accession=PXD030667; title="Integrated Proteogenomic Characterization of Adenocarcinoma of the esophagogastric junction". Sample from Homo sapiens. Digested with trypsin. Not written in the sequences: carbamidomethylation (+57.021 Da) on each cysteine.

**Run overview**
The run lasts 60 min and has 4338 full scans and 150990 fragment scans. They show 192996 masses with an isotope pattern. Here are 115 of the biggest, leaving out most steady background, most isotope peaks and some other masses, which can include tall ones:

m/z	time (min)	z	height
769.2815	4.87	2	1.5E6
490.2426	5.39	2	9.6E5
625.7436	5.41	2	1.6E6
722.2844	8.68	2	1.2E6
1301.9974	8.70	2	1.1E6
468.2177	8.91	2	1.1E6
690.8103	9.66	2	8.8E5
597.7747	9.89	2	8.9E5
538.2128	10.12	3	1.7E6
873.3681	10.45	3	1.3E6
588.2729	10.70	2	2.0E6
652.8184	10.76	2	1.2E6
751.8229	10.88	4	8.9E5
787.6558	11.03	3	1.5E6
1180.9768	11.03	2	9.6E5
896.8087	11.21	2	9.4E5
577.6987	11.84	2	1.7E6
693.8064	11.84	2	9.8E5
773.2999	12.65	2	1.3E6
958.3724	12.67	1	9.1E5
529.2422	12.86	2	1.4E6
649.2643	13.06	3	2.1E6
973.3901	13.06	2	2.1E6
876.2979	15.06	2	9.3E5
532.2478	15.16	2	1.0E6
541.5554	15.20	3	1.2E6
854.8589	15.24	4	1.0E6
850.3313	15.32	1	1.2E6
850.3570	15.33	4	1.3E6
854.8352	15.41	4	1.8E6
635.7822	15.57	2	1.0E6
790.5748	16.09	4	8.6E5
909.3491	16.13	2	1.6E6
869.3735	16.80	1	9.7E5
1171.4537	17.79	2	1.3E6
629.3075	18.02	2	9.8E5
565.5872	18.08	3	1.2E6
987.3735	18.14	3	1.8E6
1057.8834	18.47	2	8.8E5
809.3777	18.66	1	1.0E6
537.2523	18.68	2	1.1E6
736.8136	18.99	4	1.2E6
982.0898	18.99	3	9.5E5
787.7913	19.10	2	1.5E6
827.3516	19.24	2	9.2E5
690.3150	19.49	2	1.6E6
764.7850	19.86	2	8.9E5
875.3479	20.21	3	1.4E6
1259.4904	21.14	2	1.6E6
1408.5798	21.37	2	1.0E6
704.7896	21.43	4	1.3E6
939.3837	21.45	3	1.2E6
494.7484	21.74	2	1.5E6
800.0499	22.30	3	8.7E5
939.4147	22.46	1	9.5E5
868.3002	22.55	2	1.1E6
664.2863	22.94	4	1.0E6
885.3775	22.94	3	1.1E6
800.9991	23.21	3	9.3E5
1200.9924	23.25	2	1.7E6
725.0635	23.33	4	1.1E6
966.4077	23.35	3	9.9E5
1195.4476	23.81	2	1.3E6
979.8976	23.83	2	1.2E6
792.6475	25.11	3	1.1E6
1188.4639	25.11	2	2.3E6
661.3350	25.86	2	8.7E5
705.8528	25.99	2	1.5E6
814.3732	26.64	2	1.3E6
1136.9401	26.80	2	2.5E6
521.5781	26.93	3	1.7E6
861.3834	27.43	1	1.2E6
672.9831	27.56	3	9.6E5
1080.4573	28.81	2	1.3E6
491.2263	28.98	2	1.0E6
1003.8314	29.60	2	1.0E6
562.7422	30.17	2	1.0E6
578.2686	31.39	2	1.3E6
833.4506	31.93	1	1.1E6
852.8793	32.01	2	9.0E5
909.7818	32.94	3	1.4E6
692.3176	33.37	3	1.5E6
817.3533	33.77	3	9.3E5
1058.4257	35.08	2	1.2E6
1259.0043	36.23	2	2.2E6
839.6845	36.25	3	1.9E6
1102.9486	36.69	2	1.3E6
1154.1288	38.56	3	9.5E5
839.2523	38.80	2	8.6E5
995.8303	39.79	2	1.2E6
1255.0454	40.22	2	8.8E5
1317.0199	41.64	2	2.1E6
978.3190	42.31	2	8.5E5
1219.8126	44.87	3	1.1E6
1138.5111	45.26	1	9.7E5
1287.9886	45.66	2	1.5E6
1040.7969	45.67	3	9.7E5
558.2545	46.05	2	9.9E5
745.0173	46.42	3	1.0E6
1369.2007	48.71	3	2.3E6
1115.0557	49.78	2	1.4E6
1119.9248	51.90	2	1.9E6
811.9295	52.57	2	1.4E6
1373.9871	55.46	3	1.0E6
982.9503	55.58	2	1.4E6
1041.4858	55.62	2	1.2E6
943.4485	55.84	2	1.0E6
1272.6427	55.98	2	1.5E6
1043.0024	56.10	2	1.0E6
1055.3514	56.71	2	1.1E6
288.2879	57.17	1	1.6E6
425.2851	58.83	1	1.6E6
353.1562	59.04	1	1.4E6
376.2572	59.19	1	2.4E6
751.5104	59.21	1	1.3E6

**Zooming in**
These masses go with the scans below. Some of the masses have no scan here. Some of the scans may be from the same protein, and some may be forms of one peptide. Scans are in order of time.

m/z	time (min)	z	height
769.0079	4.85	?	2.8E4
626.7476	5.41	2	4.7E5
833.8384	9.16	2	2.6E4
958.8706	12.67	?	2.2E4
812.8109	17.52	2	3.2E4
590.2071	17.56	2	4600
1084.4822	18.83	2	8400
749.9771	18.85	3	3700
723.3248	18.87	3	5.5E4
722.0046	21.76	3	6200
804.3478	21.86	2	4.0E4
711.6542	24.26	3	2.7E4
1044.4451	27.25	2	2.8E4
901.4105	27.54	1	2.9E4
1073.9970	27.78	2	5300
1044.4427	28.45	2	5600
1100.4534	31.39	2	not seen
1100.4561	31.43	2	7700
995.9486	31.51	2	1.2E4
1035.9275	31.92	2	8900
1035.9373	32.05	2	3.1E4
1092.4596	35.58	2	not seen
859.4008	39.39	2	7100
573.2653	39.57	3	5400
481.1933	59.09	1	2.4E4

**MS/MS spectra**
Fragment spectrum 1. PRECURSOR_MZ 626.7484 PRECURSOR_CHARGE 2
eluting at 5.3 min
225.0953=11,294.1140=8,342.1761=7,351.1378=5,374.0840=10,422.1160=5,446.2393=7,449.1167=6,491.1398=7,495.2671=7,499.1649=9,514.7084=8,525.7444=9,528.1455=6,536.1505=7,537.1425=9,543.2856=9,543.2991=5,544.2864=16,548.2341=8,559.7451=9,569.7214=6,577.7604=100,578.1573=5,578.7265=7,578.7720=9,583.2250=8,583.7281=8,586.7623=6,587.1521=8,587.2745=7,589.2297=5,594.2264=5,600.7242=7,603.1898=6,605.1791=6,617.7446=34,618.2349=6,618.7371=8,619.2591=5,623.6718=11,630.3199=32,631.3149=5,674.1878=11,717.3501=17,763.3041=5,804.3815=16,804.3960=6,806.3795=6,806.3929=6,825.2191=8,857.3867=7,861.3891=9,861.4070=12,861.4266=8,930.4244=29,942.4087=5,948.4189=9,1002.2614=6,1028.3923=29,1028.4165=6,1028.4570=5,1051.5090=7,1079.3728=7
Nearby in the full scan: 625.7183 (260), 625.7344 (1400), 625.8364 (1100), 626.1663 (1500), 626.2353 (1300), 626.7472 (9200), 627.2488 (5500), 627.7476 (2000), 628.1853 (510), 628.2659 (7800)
Best match: SHS(+79.97)GSSSPSPSR
P(correct): 0.98
Fragment annotation: 225.0953 is b2; 294.1140 is b3-H3PO4; 342.1761 is y3-NH3; 351.1378 is b4-H3PO4; 374.0840 is b3-H2O; 446.2393 is y4; 449.1167 is b4; 514.7084 is y10²⁺; 536.1505 is b5; 543.2856 is y5; 577.7604 is precursor-H3PO4²⁺; 583.2250 is y11²⁺; 583.7281 is y11²⁺ isotope; 605.1791 is b6-H2O; 617.7446 is precursor-H2O²⁺; 618.2349 is precursor-NH3²⁺; 618.7371 is precursor-NH3²⁺ isotope; 630.3199 is y6; 717.3501 is y7; 804.3815 is y8; 861.4070 is y9; 930.4244 is y10-H3PO4; 1028.4165 is y10

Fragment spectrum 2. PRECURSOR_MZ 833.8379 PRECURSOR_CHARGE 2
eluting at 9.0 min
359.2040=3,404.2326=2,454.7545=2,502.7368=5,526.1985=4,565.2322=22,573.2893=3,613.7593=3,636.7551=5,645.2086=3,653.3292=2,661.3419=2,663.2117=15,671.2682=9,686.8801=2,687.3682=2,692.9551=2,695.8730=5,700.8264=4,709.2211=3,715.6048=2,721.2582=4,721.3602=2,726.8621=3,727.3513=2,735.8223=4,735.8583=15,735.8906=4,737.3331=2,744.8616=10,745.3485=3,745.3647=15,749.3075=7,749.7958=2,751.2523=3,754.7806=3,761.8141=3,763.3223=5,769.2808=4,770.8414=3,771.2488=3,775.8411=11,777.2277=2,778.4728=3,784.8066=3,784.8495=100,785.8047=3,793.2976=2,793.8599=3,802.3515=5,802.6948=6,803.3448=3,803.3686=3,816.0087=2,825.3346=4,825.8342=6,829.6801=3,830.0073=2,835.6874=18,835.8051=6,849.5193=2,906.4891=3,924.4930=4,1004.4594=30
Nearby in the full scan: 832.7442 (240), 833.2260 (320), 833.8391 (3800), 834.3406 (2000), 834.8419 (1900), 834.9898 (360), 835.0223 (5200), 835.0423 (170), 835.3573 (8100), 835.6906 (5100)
Best match: VKS(+79.97)ST(+79.97)PPRQS(+79.97)PSR
P(correct): 0.45
Other possibilities: none of these (0.55)
Fragment annotation: 359.2040 is y3; 502.7368 is y8²⁺; 526.1985 is y4; 565.2322 is b5-H3PO4; 636.7551 is y10²⁺; 645.2086 is b5-H2O; 663.2117 is b5; 671.2682 is y11-H3PO4²⁺; 784.8495 is precursor-H3PO4²⁺; 825.3346 is precursor-NH3²⁺; 825.8342 is precursor-NH3²⁺ isotope; 906.4891 is y8-H3PO4; 1004.4594 is y8

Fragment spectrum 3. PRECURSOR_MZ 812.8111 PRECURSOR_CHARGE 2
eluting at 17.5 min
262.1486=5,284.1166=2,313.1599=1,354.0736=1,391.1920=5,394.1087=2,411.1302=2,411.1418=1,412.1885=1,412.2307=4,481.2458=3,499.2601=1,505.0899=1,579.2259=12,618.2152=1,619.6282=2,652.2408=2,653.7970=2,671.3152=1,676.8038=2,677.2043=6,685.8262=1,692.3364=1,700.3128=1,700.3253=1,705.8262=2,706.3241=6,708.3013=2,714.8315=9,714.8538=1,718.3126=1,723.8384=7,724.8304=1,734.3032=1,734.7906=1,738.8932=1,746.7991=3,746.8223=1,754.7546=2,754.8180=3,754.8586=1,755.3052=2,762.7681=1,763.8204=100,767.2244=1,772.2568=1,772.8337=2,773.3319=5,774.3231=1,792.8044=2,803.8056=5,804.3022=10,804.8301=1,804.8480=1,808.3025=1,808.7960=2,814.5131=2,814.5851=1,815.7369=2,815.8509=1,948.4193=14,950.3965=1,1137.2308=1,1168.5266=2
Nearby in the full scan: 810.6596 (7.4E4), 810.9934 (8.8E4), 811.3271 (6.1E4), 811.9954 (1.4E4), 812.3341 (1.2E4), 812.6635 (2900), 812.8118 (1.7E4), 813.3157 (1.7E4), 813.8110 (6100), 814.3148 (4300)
Best match: SRS(+79.97)VS(+79.97)PCSNVESR
P(correct): 0.50
Other possibilities: S(+79.97)RSVS(+79.97)PCSNVESR (0.40)
Positional isomers that this scan does not fully resolve.
Fragment annotation, taking the likeliest candidate: 262.1486 is y2; 313.1599 is b3-H3PO4; 391.1920 is y3; 394.1087 is b3-NH3; 411.1418 is b3; 412.2307 is b4-H3PO4; 579.2259 is b5-H3PO4; 677.2043 is b5; 763.8204 is precursor-H3PO4²⁺; 803.8056 is precursor-H2O²⁺; 804.3022 is precursor-NH3²⁺; 948.4193 is y8

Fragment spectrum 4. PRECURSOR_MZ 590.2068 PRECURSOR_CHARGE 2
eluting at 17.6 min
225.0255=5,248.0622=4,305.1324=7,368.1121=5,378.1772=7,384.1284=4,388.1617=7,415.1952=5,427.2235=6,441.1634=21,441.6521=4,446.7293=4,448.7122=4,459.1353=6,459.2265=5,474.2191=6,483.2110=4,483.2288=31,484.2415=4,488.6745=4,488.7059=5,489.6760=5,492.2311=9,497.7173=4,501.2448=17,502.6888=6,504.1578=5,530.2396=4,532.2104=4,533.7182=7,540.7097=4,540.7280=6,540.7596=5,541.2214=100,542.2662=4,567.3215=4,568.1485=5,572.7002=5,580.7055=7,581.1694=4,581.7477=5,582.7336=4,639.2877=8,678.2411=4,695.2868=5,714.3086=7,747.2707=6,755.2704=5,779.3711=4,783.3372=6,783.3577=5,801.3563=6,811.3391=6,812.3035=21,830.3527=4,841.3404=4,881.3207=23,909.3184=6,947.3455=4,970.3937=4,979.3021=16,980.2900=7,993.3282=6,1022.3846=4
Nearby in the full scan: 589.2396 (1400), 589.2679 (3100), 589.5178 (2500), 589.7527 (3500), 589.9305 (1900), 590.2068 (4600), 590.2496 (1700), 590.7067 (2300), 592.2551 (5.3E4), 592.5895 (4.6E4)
Best match: SLS(+79.97)GSS(+79.97)PCPK
P(correct): 0.75
Other possibilities: SLS(+79.97)GS(+79.97)SPCPK (0.20)
Positional isomers that this scan does not fully resolve.
Fragment annotation, taking the likeliest candidate: 441.1634 is y8-H3PO4²⁺; 501.2448 is y4; 541.2214 is precursor-H3PO4²⁺; 678.2411 is b7-H3PO4; 755.2704 is y6; 812.3035 is y7; 881.3207 is y8-H3PO4; 979.3021 is y8

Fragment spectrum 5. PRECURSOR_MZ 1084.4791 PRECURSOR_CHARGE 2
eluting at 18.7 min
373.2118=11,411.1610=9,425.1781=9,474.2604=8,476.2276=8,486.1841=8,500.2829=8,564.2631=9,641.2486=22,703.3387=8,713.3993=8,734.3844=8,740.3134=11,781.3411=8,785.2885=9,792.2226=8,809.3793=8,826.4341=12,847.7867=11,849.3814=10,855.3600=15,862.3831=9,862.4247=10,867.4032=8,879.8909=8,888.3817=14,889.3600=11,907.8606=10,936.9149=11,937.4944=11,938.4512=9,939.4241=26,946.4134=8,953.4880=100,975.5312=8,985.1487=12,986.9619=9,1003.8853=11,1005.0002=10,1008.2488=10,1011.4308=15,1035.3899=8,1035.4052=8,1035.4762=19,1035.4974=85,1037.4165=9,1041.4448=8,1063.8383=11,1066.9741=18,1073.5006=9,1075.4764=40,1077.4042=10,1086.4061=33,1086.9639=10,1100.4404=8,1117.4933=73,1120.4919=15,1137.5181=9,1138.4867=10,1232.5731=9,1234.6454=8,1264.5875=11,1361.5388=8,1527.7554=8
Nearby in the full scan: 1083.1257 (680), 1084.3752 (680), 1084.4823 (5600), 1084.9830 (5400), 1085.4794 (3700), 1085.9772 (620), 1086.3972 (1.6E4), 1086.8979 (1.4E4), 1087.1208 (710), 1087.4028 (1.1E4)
Best match: GHTDTEGRPPS(+79.97)PPPTSTPEK
P(correct): 0.85
Other possibilities: none of these (0.15)
Fragment annotation: 373.2118 is y3; 411.1610 is b4; 474.2604 is y4; 641.2486 is b6; 849.3814 is b17-H3PO4²⁺; 936.9149 is y17²⁺; 938.4512 is y18-H3PO4²⁺; 953.4880 is y9; 1011.4308 is b19²⁺; 1035.4974 is precursor-H3PO4²⁺; 1075.4764 is precursor-H2O²⁺; 1117.4933 is b11-H3PO4; 1120.4919 is y10

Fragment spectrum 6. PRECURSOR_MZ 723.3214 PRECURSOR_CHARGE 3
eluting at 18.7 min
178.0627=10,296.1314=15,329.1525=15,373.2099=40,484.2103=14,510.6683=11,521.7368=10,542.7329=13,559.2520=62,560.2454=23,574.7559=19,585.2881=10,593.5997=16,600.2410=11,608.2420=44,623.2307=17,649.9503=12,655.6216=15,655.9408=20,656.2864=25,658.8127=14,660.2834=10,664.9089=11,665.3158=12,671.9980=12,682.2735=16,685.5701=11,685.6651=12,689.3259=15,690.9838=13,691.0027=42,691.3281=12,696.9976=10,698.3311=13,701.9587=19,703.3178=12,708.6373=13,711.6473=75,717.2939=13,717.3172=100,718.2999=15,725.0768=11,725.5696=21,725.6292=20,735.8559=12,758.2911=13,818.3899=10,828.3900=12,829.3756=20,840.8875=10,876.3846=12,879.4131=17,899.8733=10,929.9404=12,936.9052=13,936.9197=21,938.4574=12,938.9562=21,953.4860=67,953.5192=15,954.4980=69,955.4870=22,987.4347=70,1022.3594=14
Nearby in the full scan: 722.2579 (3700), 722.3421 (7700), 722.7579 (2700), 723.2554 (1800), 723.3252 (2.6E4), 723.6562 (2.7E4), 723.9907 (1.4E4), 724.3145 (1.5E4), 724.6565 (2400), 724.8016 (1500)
The same neutral mass as scan 5, in a different charge state and at about the same time. Recurring here: that scan's y3, y9 and y17²⁺.
Best match: GHTDTEGRPPS(+79.97)PPPTSTPEK
P(correct): 0.85
Other possibilities: none of these (0.15)
Fragment annotation: 296.1314 is b3; 373.2099 is y3; 559.2520 is b11-H3PO4²⁺; 608.2420 is b11²⁺; 623.2307 is b6-H2O; 717.3172 is precursor-H2O³⁺; 735.8559 is y13²⁺; 879.4131 is y16²⁺; 936.9197 is y17²⁺; 938.4574 is y18-H3PO4²⁺; 938.9562 is y18-H3PO4²⁺ isotope; 953.4860 is y9; 954.4980 is y9 isotope; 987.4347 is y18²⁺

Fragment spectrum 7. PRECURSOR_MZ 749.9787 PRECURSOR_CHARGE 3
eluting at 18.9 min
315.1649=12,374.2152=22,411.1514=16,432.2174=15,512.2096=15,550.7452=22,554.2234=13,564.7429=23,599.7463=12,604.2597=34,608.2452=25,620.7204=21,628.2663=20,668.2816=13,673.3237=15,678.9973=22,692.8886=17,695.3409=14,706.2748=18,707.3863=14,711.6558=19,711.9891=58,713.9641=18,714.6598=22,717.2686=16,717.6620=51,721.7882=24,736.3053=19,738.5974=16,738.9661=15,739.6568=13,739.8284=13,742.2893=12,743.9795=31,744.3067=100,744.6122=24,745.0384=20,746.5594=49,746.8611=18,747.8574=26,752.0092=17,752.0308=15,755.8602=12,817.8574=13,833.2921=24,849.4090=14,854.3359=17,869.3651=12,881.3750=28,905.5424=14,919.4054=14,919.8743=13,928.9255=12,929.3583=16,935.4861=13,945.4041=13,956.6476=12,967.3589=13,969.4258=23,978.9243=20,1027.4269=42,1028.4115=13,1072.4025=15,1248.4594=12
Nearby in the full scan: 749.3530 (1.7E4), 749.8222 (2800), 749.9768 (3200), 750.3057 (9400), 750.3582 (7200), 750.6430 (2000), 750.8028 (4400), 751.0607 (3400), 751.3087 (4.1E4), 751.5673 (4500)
Compared with scan 6, this peptide measures about 79.97 Da heavier. The peaks in common include that scan's b11²⁺. Shifted by that mass, divided by the ion's charge: scan 6's y16²⁺ to 919.4054, y18²⁺ to 1027.4269.
Best match: GHTDTEGRPPS(+79.97)PPPTST(+79.97)PEK
P(correct): 0.55
Other possibilities: GHTDTEGRPPS(+79.97)PPPTS(+79.97)TPEK (0.20); GHTDTEGRPPS(+79.97)PPPT(+79.97)STPEK (0.10); none of these (0.15)
Positional isomers that this scan does not fully resolve.
Fragment annotation, taking the likeliest candidate: 512.2096 is b5; 554.2234 is y4; 608.2452 is b11²⁺; 742.2893 is y6; 743.9795 is precursor-H2O³⁺; 744.3067 is precursor-NH3³⁺; 919.4054 is y16²⁺; 929.3583 is b17-H2O²⁺; 935.4861 is y9-H3PO4; 1027.4269 is y18²⁺

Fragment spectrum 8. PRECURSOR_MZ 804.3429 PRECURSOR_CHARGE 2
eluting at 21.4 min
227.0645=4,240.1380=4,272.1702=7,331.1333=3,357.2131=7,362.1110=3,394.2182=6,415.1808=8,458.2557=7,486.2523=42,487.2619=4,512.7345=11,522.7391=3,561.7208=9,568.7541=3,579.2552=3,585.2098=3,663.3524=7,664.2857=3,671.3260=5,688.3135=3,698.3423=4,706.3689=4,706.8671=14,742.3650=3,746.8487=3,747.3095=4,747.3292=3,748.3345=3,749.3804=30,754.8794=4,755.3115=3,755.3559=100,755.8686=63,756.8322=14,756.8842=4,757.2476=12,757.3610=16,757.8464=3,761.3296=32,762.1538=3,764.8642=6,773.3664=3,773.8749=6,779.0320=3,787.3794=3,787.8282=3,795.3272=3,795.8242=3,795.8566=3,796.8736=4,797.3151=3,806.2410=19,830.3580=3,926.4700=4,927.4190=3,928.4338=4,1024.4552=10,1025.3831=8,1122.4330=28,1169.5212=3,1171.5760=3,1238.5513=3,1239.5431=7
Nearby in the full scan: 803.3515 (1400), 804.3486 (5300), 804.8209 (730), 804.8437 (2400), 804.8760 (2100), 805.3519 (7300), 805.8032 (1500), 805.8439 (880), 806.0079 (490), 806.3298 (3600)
Best match: VKEEPPS(+79.97)PPQS(+79.97)PR
P(correct): 0.99
Fragment annotation: 272.1702 is y2; 357.2131 is b3; 362.1110 is internal PPS(+79.97); 415.1808 is b7-H2O²⁺; 458.2557 is a4; 486.2523 is b4; 512.7345 is y9-H3PO4²⁺; 561.7208 is y9²⁺; 663.3524 is y6-H3PO4; 664.2857 is y5; 749.3804 is b7-H3PO4; 755.3559 is precursor-H3PO4²⁺; 761.3296 is y6; 795.3272 is precursor-H2O²⁺; 795.8242 is precursor-NH3²⁺; 830.3580 is y7-H3PO4; 1025.3831 is y8; 1122.4330 is y9; 1169.5212 is b10; 1238.5513 is b11-H3PO4

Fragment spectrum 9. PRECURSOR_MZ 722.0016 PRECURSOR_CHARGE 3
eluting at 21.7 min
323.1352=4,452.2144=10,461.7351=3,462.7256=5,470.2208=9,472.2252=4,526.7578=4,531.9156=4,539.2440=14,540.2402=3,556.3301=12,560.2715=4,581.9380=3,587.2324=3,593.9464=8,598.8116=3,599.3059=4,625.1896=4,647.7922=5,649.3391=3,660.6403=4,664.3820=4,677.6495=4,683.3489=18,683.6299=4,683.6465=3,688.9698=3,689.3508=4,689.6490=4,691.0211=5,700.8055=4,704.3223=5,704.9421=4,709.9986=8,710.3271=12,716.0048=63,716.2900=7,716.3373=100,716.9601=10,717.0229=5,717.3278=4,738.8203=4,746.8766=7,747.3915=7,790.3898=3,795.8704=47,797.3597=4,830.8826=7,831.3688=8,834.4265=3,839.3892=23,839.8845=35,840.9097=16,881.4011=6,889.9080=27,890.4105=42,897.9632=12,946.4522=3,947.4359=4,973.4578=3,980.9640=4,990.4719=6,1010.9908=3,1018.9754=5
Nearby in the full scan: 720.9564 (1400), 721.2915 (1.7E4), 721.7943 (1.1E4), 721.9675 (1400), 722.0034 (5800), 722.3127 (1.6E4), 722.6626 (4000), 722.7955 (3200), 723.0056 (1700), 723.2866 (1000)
Best match: QGSITSPQANEQSVT(+79.97)PQRR
P(correct): 0.60
Other possibilities: QGSITSPQANEQS(+79.97)VTPQRR (0.25)
Positional isomers that this scan does not fully resolve.
Fragment annotation, taking the likeliest candidate: 470.2208 is b5-NH3; 540.2402 is internal PQANE; 556.3301 is y4; 598.8116 is y10-H3PO4²⁺; 647.7922 is y10²⁺; 689.3508 is precursor-H3PO4³⁺; 716.0048 is precursor-H2O³⁺; 716.3373 is precursor-NH3³⁺; 746.8766 is y13-H3PO4²⁺; 790.3898 is y14-H3PO4²⁺; 795.8704 is y13²⁺; 839.3892 is y14²⁺; 839.8845 is y14²⁺ isotope; 881.4011 is y15-NH3²⁺; 889.9080 is y15²⁺; 890.4105 is y15²⁺ isotope; 946.4522 is y16²⁺; 980.9640 is y17-H2O²⁺

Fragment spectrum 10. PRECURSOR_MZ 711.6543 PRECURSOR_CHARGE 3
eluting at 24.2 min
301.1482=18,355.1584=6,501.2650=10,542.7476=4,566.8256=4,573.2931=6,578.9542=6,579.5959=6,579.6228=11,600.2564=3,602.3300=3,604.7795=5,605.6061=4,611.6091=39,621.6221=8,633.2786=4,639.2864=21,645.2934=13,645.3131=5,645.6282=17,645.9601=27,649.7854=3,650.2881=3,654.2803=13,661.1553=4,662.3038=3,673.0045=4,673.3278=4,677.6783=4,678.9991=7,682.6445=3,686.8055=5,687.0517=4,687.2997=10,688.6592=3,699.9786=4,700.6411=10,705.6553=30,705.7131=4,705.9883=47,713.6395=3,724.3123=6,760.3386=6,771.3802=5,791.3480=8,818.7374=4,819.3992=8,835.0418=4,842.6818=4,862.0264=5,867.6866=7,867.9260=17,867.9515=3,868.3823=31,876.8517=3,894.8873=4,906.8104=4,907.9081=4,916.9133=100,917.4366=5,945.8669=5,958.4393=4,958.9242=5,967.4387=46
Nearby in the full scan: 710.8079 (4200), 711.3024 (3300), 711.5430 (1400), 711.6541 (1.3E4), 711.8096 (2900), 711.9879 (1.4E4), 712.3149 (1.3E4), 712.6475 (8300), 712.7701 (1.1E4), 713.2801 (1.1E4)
Best match: AQTPPGPSLSGSKS(+79.97)PCPQEK
P(correct): 0.75
Other possibilities: AQTPPGPSLSGS(+79.97)KSPCPQEK (0.05); none of these (0.20)
Positional isomers that this scan does not fully resolve.
Fragment annotation, taking the likeliest candidate: 301.1482 is b3; 355.1584 is internal PQE; 501.2650 is y4; 611.6091 is y17³⁺; 645.2934 is y18³⁺; 645.6282 is y18³⁺ isotope; 645.9601 is y18³⁺ 2nd isotope; 678.9991 is precursor-H3PO4³⁺; 705.6553 is precursor-H2O³⁺; 705.9883 is precursor-NH3³⁺; 791.3480 is y14²⁺; 819.3992 is y16-H3PO4²⁺; 867.9260 is y17-H3PO4²⁺; 868.3823 is y16²⁺; 907.9081 is y17-H2O²⁺; 916.9133 is y17²⁺; 958.4393 is y18-H2O²⁺; 958.9242 is y18-NH3²⁺; 967.4387 is y18²⁺

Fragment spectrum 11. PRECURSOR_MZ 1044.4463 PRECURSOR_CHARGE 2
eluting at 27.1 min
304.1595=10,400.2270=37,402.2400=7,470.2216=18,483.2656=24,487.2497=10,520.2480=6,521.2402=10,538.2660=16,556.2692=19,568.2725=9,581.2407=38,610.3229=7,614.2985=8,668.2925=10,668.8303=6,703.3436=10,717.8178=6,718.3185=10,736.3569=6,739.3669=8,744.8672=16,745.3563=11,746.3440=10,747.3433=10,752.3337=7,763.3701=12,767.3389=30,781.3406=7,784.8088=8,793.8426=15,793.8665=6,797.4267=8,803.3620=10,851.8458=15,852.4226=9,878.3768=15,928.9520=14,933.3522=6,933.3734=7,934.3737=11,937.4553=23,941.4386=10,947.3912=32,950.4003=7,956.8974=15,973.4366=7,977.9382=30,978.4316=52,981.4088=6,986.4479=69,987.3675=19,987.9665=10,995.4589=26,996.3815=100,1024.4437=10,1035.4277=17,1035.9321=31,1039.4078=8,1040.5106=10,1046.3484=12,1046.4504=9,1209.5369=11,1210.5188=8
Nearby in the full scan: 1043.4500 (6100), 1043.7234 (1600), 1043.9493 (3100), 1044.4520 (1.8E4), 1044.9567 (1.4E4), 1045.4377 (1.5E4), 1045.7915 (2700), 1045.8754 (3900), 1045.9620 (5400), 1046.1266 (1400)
Best match: QGSITS(+79.97)PQANEQSVT(+79.97)PQR
P(correct): 0.98
Fragment annotation: 400.2270 is y3; 470.2216 is b5-NH3; 483.2656 is y4-H3PO4; 487.2497 is b5; 556.2692 is b6-H3PO4; 581.2407 is y4; 668.8303 is y12-H3PO4²⁺; 717.8178 is y12²⁺; 718.3185 is y12²⁺ isotope; 752.3337 is y13-H3PO4²⁺; 767.3389 is y6; 797.4267 is y7-H3PO4; 851.8458 is y14²⁺; 852.4226 is b9-H3PO4; 878.3768 is y7-NH3; 933.3734 is b9-NH3; 950.4003 is b9; 995.4589 is precursor-H3PO4²⁺; 1024.4437 is y8; 1035.4277 is precursor-H2O²⁺; 1035.9321 is precursor-NH3²⁺; 1040.5106 is y9-H3PO4; 1046.4504 is b10-H2O; 1209.5369 is y10

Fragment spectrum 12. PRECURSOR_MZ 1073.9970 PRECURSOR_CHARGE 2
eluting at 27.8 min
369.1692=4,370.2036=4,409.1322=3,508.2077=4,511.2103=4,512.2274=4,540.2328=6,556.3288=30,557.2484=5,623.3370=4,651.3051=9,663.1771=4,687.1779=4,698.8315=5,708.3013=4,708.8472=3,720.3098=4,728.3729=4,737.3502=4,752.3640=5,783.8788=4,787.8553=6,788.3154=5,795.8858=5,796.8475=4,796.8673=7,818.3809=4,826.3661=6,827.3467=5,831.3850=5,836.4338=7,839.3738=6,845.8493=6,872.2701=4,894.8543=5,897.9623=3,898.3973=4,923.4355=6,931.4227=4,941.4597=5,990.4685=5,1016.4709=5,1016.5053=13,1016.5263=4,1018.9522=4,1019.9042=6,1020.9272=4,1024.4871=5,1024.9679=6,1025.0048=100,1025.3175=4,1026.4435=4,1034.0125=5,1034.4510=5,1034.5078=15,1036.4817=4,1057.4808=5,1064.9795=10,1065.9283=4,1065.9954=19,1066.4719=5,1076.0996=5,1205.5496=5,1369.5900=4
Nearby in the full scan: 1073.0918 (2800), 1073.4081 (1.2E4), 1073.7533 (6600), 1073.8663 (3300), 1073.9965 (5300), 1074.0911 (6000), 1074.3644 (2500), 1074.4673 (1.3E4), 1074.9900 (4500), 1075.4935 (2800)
Best match: (-17.03)-QGSITSPQANEQSVT(+79.97)PQRR
P(correct): 0.85
Other possibilities: none of these (0.15)
Fragment annotation: 369.1692 is b4; 540.2328 is b6-NH3; 556.3288 is y4; 557.2484 is b6; 720.3098 is y5-NH3; 737.3502 is y5; 795.8858 is y13²⁺; 818.3809 is y6-H2O; 839.3738 is y14²⁺; 923.4355 is y7; 1025.0048 is precursor-H3PO4²⁺; 1034.4510 is y8-NH3; 1064.9795 is precursor-H2O²⁺

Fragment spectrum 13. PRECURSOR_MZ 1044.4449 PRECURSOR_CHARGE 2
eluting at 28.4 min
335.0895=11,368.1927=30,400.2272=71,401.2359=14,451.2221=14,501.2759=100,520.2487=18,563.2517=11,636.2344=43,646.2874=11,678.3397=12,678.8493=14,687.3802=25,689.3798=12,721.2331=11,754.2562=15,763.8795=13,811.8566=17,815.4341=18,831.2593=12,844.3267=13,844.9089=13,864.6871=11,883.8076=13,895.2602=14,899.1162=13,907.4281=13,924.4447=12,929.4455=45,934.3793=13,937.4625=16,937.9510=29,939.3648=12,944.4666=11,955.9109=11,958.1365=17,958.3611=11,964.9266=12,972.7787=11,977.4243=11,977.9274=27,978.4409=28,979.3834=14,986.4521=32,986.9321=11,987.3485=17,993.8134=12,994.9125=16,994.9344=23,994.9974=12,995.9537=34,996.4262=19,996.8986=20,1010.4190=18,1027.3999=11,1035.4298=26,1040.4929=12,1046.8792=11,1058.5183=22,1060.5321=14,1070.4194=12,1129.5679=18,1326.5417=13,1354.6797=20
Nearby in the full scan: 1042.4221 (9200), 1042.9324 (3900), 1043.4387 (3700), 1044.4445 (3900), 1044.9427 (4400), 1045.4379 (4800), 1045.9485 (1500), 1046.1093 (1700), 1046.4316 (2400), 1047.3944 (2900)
Best match: QGS(+79.97)ITS(+79.97)PQANEQSVTPQR
P(correct): 0.65
Other possibilities: QGSIT(+79.97)S(+79.97)PQANEQSVTPQR (0.30); QGS(+79.97)IT(+79.97)SPQANEQSVTPQR (0.05)
Positional isomers that this scan does not fully resolve.
Fragment annotation, taking the likeliest candidate: 368.1927 is b4-H3PO4; 400.2272 is y3; 501.2759 is y4; 636.2344 is b6-H3PO4; 687.3802 is y6; 811.8566 is y14²⁺; 815.4341 is y7; 831.2593 is b7; 944.4666 is y8; 1035.4298 is precursor-H2O²⁺; 1040.4929 is y9-H2O; 1058.5183 is y9; 1129.5679 is y10; 1354.6797 is y12

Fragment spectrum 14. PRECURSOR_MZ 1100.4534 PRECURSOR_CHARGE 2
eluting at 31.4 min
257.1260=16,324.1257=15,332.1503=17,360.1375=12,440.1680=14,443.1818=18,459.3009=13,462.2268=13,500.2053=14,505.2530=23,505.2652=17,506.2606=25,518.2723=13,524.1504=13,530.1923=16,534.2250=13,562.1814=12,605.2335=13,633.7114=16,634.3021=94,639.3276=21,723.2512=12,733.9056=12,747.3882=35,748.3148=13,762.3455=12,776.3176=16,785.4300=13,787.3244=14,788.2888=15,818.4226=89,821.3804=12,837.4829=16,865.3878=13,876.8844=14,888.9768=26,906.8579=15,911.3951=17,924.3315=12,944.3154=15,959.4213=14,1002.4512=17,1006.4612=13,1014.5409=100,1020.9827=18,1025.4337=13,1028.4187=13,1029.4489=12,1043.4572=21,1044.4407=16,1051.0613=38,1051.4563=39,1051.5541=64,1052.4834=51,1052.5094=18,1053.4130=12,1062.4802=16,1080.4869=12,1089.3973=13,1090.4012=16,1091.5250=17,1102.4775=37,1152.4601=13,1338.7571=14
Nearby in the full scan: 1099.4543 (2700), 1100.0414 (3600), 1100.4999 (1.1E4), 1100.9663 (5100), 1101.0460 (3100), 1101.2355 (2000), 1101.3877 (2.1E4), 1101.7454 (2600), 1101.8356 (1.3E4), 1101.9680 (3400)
Best match: GEQQGS(+79.97)M(+15.99)ENEPVALEETQK
P(correct): 0.90
Fragment annotation: 360.1375 is internal EET; 443.1818 is b4; 500.2053 is b5; 505.2652 is y4; 634.3021 is y5; 747.3882 is y6; 818.4226 is y7; 1014.5409 is y9; 1051.4563 is precursor-H3PO4²⁺

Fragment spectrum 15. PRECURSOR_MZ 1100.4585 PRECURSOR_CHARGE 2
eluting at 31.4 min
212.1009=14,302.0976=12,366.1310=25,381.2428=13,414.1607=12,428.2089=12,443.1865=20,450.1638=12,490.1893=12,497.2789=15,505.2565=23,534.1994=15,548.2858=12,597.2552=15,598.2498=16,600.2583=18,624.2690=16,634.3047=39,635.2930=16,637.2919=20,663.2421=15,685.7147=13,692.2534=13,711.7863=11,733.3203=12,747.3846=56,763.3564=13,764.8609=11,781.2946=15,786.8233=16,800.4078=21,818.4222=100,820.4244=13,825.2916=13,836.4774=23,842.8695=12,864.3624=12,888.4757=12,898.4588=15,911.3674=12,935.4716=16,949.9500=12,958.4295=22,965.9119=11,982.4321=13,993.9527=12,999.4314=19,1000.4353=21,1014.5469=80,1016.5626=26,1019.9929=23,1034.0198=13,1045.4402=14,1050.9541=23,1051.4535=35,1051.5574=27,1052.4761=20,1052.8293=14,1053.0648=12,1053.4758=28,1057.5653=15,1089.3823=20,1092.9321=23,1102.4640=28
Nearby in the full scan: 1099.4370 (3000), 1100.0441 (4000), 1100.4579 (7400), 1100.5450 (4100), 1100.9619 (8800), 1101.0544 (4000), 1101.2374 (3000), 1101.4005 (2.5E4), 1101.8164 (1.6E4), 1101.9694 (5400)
The same precursor as scan 14 and at about the same time. Recurring here: that scan's b4, y4, y5, y6, y7 and y9.
Best match: GEQQGS(+79.97)M(+15.99)ENEPVALEETQK
P(correct): 0.90
Fragment annotation: 443.1865 is b4; 505.2565 is y4; 634.3047 is y5; 747.3846 is y6; 800.4078 is y7-H2O; 818.4222 is y7; 958.4295 is y17-H3PO4²⁺; 1014.5469 is y9; 1051.4535 is precursor-H3PO4²⁺

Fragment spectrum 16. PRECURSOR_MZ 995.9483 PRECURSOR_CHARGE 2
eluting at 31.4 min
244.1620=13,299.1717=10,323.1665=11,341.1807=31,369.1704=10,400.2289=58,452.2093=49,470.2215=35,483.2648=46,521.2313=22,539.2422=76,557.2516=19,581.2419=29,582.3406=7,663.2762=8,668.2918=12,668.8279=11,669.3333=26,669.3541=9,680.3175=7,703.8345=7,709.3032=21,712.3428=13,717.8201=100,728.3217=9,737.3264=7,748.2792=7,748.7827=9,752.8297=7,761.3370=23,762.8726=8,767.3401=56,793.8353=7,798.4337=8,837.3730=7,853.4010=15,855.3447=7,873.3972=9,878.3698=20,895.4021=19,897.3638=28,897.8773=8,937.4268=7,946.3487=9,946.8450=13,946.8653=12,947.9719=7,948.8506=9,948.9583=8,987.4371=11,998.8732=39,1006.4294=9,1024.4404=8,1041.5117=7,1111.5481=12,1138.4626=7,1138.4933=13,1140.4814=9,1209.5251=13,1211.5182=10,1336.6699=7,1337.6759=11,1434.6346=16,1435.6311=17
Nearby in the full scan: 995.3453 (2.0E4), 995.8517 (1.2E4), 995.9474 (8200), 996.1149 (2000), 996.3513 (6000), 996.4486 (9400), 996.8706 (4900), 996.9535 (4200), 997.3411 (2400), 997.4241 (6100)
Relative to scan 11, the neutral mass is about 97.00 Da lighter. Shared peaks include scan 11's y3, y4, y6, y8, y10 and y12²⁺. Shifted by that mass: that scan's b9 to 853.4010.
Best match: (-17.03)-QGSITSPQANEQSVT(+79.97)PQR
P(correct): 0.99
Fragment annotation: 341.1807 is a4; 369.1704 is b4; 400.2289 is y3; 452.2093 is b5-H2O; 470.2215 is b5; 483.2648 is y4-H3PO4; 539.2422 is b6-H2O; 557.2516 is b6; 581.2419 is y4; 582.3406 is y5-H3PO4; 663.2762 is y5-NH3; 668.8279 is y12-H3PO4²⁺; 680.3175 is y5; 709.3032 is y12-NH3²⁺; 712.3428 is y13-H3PO4²⁺; 717.8201 is y12²⁺; 752.8297 is y13-NH3²⁺; 761.3370 is y13²⁺; 762.8726 is y14-H3PO4²⁺; 767.3401 is y6; 853.4010 is b9; 878.3698 is y7-NH3; 895.4021 is y7; 987.4371 is precursor-NH3²⁺; 1006.4294 is y8-H2O; 1024.4404 is y8; 1111.5481 is y10-H3PO4; 1138.4933 is y9; 1209.5251 is y10; 1336.6699 is y12-H3PO4; 1337.6759 is y12-H3PO4 isotope; 1434.6346 is y12; 1435.6311 is y12 isotope

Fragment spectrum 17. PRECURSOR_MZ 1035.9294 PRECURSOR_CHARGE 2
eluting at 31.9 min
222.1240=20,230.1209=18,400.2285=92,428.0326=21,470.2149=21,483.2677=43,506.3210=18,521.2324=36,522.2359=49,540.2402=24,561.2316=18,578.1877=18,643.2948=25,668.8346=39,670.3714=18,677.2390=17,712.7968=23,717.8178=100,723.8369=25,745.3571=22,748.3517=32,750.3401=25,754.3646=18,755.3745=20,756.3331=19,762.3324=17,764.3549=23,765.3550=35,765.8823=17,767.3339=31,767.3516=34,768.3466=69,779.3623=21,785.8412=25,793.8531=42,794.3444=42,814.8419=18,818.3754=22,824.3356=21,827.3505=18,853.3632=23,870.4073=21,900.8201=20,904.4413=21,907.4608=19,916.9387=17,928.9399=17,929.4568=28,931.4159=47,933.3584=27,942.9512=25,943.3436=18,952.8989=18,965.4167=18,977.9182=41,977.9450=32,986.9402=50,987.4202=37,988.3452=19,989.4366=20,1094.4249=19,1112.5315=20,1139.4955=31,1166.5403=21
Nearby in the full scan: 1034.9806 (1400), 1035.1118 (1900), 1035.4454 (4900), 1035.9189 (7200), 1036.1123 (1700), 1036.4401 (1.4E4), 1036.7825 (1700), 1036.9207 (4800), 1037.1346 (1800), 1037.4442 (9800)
Best match: (-17.03)-QGSIT(+79.97)SPQANEQSVT(+79.97)PQR
P(correct): 0.45
Other possibilities: (-17.03)-QGSITS(+79.97)PQANEQSVT(+79.97)PQR (0.25); (-17.03)-QGS(+79.97)ITSPQANEQSVT(+79.97)PQR (0.15); none of these (0.15)
Positional isomers that this scan does not fully resolve.
Fragment annotation, taking the likeliest candidate: 400.2285 is y3; 483.2677 is y4-H3PO4; 540.2402 is internal PQANE; 561.2316 is y9-NH3²⁺; 668.8346 is y12-H3PO4²⁺; 717.8178 is y12²⁺; 764.3549 is b8-H3PO4; 767.3516 is y6; 931.4159 is y17-H3PO4²⁺; 933.3584 is b9; 986.9402 is precursor-H3PO4²⁺

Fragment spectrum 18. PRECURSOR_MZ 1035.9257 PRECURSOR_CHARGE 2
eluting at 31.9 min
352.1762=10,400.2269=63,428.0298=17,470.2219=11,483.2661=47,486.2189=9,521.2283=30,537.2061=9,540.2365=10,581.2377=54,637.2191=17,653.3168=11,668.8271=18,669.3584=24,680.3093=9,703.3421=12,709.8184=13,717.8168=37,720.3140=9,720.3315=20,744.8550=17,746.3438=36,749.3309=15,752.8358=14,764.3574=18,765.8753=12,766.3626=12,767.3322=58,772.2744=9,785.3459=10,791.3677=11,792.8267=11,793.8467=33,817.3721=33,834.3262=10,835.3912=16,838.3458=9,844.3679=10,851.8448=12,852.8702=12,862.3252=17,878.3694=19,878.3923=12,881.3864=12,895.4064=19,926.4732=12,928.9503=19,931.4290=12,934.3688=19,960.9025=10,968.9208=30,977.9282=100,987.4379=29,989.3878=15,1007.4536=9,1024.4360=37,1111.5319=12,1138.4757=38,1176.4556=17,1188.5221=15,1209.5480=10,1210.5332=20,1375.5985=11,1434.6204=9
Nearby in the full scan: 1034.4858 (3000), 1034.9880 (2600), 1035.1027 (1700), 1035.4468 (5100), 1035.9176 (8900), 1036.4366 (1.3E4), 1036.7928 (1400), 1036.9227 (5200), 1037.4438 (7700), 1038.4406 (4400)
Compared with scan 16, the neutral mass is about 79.95 Da heavier. The peaks in common include scan 16's y4, y5, y6, y7, y8, y9, y12 and y12²⁺. Shifted by that mass: that scan's b6 to 637.2191.
Best match: (-17.03)-QGSITS(+79.97)PQANEQSVT(+79.97)PQR
P(correct): 0.95
Fragment annotation: 400.2269 is y3; 470.2219 is b5; 483.2661 is y4-H3PO4; 540.2365 is internal PQANE; 581.2377 is y4; 637.2191 is b6; 668.8271 is y12-H3PO4²⁺; 669.3584 is y6-H3PO4; 680.3093 is y5; 717.8168 is y12²⁺; 749.3309 is y6-H2O; 764.3574 is b8-H3PO4; 767.3322 is y6; 835.3912 is b9-H3PO4; 851.8448 is y14²⁺; 862.3252 is b8; 878.3694 is y7-NH3; 895.4064 is y7; 926.4732 is y8-H3PO4; 931.4290 is y17-H3PO4²⁺; 1024.4360 is y8; 1111.5319 is y10-H3PO4; 1138.4757 is y9; 1176.4556 is b11; 1434.6204 is y12

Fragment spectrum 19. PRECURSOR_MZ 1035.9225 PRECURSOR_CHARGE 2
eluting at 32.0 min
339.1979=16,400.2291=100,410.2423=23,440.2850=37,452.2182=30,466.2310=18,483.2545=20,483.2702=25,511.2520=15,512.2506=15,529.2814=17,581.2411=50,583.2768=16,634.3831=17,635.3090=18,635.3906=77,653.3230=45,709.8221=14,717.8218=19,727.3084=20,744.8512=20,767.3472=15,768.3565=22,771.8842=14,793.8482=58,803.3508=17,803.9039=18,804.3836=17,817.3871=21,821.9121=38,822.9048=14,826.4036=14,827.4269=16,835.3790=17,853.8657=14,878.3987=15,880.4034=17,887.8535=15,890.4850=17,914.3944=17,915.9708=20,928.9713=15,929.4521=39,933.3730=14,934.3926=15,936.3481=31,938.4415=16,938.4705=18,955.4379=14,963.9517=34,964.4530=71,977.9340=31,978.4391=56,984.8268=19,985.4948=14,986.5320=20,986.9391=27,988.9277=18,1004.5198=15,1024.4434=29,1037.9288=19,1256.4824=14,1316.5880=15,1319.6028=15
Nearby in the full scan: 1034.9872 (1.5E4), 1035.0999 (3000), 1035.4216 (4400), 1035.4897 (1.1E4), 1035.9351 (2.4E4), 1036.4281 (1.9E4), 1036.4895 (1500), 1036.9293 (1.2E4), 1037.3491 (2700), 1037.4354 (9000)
Best match: (-17.03)-QGSIT(+79.97)SPQANEQSVT(+79.97)PQR
P(correct): 0.45
Other possibilities: (-17.03)-QGSITS(+79.97)PQANEQSVT(+79.97)PQR (0.30); (-17.03)-QGS(+79.97)ITSPQANEQSVT(+79.97)PQR (0.10)
Positional isomers that this scan does not fully resolve.
Fragment annotation, taking the likeliest candidate: 400.2291 is y3; 452.2182 is b5-H3PO4; 483.2702 is y4-H3PO4; 581.2411 is y4; 717.8218 is y12²⁺; 767.3472 is y6; 933.3730 is b9; 986.9391 is precursor-H3PO4²⁺; 1024.4434 is y8

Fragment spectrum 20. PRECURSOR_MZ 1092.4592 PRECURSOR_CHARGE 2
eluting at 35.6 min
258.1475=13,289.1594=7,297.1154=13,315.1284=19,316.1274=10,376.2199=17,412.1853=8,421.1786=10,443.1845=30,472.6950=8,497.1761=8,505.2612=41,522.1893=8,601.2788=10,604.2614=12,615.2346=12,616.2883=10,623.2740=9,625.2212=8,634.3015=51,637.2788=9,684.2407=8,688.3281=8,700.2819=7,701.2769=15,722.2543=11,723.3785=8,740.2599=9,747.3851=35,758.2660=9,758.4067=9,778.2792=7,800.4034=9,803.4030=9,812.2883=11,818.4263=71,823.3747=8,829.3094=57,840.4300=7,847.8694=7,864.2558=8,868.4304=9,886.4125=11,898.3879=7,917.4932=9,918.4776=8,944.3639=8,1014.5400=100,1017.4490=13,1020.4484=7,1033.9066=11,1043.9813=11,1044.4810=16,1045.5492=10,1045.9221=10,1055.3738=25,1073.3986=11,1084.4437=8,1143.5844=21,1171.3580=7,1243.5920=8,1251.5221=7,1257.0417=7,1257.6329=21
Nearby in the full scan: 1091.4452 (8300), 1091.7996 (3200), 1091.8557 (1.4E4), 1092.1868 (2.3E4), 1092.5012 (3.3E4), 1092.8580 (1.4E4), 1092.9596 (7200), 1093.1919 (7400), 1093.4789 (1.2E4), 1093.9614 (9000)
Relative to scan 14, this peptide measures about 15.99 Da lighter. The peaks in common include scan 14's b4, y4, y5, y6, y7 and y9.
Best match: GEQQGS(+79.97)MENEPVALEETQK
P(correct): 0.99
Fragment annotation: 258.1475 is y2-NH3; 297.1154 is b3-H2O; 315.1284 is b3; 376.2199 is y3; 443.1845 is b4; 505.2612 is y4; 616.2883 is y5-H2O; 634.3015 is y5; 700.2819 is b7-H3PO4; 747.3851 is y6; 800.4034 is y7-H2O; 818.4263 is y7; 829.3094 is b8-H3PO4; 886.4125 is y16-H3PO4²⁺; 917.4932 is y8; 1014.5400 is y9; 1143.5844 is y10; 1257.6329 is y11

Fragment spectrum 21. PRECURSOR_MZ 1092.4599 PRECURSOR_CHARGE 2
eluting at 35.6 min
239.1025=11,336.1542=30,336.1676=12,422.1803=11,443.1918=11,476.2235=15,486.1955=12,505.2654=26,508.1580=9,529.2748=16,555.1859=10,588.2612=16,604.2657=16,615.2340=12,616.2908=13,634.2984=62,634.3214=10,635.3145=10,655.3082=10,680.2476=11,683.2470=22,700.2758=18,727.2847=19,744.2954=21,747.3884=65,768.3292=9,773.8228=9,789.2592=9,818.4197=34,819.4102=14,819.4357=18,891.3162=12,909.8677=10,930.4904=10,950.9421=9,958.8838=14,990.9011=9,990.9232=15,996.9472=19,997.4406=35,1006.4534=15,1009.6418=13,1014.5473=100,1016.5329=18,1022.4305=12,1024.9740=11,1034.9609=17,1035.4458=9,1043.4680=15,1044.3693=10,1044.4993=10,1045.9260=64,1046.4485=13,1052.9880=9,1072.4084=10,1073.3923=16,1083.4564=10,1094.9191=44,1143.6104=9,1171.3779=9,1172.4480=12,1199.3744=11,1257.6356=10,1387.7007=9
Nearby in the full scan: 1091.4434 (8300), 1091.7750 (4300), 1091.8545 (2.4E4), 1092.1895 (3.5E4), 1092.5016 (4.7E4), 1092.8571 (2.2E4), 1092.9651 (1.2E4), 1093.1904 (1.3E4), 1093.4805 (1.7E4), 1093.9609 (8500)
The same precursor as scan 20 and at about the same time. Recurring here: scan 20's b4, y4, y5, y6, y7, y9 and y11.
Best match: GEQQGS(+79.97)MENEPVALEETQK
P(correct): 0.99
Fragment annotation: 443.1918 is b4; 505.2654 is y4; 616.2908 is y5-H2O; 634.2984 is y5; 700.2758 is b7-H3PO4; 747.3884 is y6; 818.4197 is y7; 990.9232 is y17-NH3²⁺; 1014.5473 is y9; 1043.4680 is precursor-H3PO4²⁺; 1072.4084 is b10-H3PO4; 1083.4564 is precursor-H2O²⁺; 1143.6104 is y10; 1257.6356 is y11

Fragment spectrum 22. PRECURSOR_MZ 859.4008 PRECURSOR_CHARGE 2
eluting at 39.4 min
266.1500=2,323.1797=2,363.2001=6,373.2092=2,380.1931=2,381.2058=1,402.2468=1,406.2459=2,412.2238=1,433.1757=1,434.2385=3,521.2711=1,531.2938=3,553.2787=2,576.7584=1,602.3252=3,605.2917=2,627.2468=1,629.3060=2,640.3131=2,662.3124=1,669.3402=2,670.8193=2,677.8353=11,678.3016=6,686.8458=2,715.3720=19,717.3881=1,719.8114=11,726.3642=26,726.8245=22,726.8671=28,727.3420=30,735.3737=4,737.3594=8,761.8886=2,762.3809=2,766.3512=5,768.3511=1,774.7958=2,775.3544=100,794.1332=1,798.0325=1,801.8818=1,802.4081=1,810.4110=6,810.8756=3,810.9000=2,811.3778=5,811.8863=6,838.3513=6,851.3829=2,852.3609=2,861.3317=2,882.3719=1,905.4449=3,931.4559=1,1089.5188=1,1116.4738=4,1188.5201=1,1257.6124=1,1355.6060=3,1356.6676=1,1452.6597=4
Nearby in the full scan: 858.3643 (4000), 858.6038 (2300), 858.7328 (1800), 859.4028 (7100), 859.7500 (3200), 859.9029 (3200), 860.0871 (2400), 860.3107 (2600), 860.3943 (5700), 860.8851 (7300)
Best match: PAPPPAASFS(+79.97)PSEVQR
P(correct): 0.80
Other possibilities: PAPPPAAS(+79.97)FSPSEVQR (0.15)
Positional isomers that this scan does not fully resolve.
Fragment annotation, taking the likeliest candidate: 266.1500 is b3; 363.2001 is b4; 402.2468 is y3; 434.2385 is internal PPPAA; 521.2711 is internal PPPAAS; 531.2938 is b6; 602.3252 is b7; 629.3060 is y12-H3PO4²⁺; 677.8353 is y13-H3PO4²⁺; 678.3016 is y12²⁺; 715.3720 is y6; 726.3642 is y14-H3PO4²⁺; 726.8245 is y13²⁺; 726.8671 is y14-H3PO4²⁺ isotope; 761.8886 is y15-H3PO4²⁺; 766.3512 is y14-H2O²⁺; 775.3544 is y14²⁺; 810.4110 is precursor-H3PO4²⁺; 810.8756 is y15²⁺; 811.3778 is y15²⁺ isotope; 811.8863 is y15²⁺ 2nd isotope; 882.3719 is y7; 905.4449 is b10-H3PO4; 931.4559 is y8-H3PO4; 1116.4738 is y9; 1257.6124 is y12-H3PO4; 1355.6060 is y12; 1452.6597 is y13

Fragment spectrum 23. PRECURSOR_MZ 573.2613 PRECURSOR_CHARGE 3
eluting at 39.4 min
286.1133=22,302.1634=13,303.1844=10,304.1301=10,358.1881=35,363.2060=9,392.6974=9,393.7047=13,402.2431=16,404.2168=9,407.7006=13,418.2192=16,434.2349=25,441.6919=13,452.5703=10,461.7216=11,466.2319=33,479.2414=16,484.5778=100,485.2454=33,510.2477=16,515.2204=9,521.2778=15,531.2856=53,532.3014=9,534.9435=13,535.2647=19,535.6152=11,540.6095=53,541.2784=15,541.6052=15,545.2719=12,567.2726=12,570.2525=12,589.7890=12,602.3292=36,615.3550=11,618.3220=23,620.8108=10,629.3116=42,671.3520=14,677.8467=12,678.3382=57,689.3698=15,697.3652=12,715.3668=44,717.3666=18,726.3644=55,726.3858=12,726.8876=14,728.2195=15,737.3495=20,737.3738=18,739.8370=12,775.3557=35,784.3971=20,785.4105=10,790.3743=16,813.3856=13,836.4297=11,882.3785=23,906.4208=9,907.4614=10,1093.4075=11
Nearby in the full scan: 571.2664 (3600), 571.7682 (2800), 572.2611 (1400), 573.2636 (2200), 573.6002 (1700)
Best match: PAPPPAASFS(+79.97)PSEVQR
P(correct): 0.99
Fragment annotation: 358.1881 is y6²⁺; 363.2060 is b4; 392.6974 is y7-H3PO4²⁺; 402.2431 is y3; 441.6919 is y7²⁺; 466.2319 is y8-H3PO4²⁺; 515.2204 is y8²⁺; 531.2856 is b6; 540.6095 is precursor-H3PO4³⁺; 545.2719 is y10-H3PO4²⁺; 567.2726 is precursor-H2O³⁺; 602.3292 is b7; 618.3220 is y5; 629.3116 is y12-H3PO4²⁺; 671.3520 is b8-H2O; 677.8467 is y13-H3PO4²⁺; 689.3698 is b8; 697.3652 is y6-H2O; 715.3668 is y6; 726.3644 is y14-H3PO4²⁺; 775.3557 is y14²⁺; 784.3971 is y7-H3PO4; 836.4297 is b9; 882.3785 is y7

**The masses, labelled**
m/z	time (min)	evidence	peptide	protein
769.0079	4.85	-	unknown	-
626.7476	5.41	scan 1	SHS(+79.97)GSSSPSPSR	SRRM2
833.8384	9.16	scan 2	VKS(+79.97)ST(+79.97)PPRQS(+79.97)PSR (only a guess)	SRRM2, if the peptide is right
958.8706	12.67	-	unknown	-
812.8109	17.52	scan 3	SRS(+79.97)VS(+79.97)PCSNVESR (site uncertain)	SRRM2
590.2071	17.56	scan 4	SLS(+79.97)GSS(+79.97)PCPK (site uncertain)	SRRM2
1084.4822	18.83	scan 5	GHTDTEGRPPS(+79.97)PPPTSTPEK	HSF1
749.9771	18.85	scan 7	GHTDTEGRPPS(+79.97)PPPTST(+79.97)PEK (site uncertain)	HSF1
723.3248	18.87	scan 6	GHTDTEGRPPS(+79.97)PPPTSTPEK	HSF1
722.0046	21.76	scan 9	QGSITSPQANEQSVT(+79.97)PQRR (site uncertain)	SRRM2
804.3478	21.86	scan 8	VKEEPPS(+79.97)PPQS(+79.97)PR	HSF1
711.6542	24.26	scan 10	AQTPPGPSLSGSKS(+79.97)PCPQEK (site uncertain)	SRRM2
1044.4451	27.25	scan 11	QGSITS(+79.97)PQANEQSVT(+79.97)PQR	SRRM2
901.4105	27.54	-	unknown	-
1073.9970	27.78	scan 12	(-17.03)-QGSITSPQANEQSVT(+79.97)PQRR	SRRM2
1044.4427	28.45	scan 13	QGS(+79.97)ITS(+79.97)PQANEQSVTPQR (site uncertain)	SRRM2
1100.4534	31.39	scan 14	GEQQGS(+79.97)M(+15.99)ENEPVALEETQK	FA2H
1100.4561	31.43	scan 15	GEQQGS(+79.97)M(+15.99)ENEPVALEETQK	FA2H
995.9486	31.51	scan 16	(-17.03)-QGSITSPQANEQSVT(+79.97)PQR	SRRM2
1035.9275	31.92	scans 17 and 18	(-17.03)-QGSITS(+79.97)PQANEQSVT(+79.97)PQR	SRRM2
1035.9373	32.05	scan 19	(-17.03)-QGSIT(+79.97)SPQANEQSVT(+79.97)PQR (site uncertain)	SRRM2
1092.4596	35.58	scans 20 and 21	GEQQGS(+79.97)MENEPVALEETQK	FA2H
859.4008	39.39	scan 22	PAPPPAASFS(+79.97)PSEVQR (site uncertain)	FA2H
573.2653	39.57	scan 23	PAPPPAASFS(+79.97)PSEVQR	FA2H
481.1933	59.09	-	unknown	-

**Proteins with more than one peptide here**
- Scans 1, 3, 4, 9, 10, 11, 12, 13, 16, 17, 18 and 19: 6 peptides of Serine/arginine repetitive matrix protein 2 (SRRM2, Q9UQ35). These scans cover residues 778-787, 852-870, 929-940, 950-962 and 1001-1020 of its 2752 residues. Scan 2 may belong here too.
- Scans 5, 6, 7 and 8: 2 peptides of Heat shock factor protein 1 (HSF1, Q00613). These scans cover residues 297-309 and 353-372 of its 529 residues.
- Scans 14, 15, 20, 21, 22 and 23: 2 peptides of Fatty acid 2-hydroxylase (FA2H, Q7L5A8). These scans cover residues 3-18 and 87-105 of its 372 residues.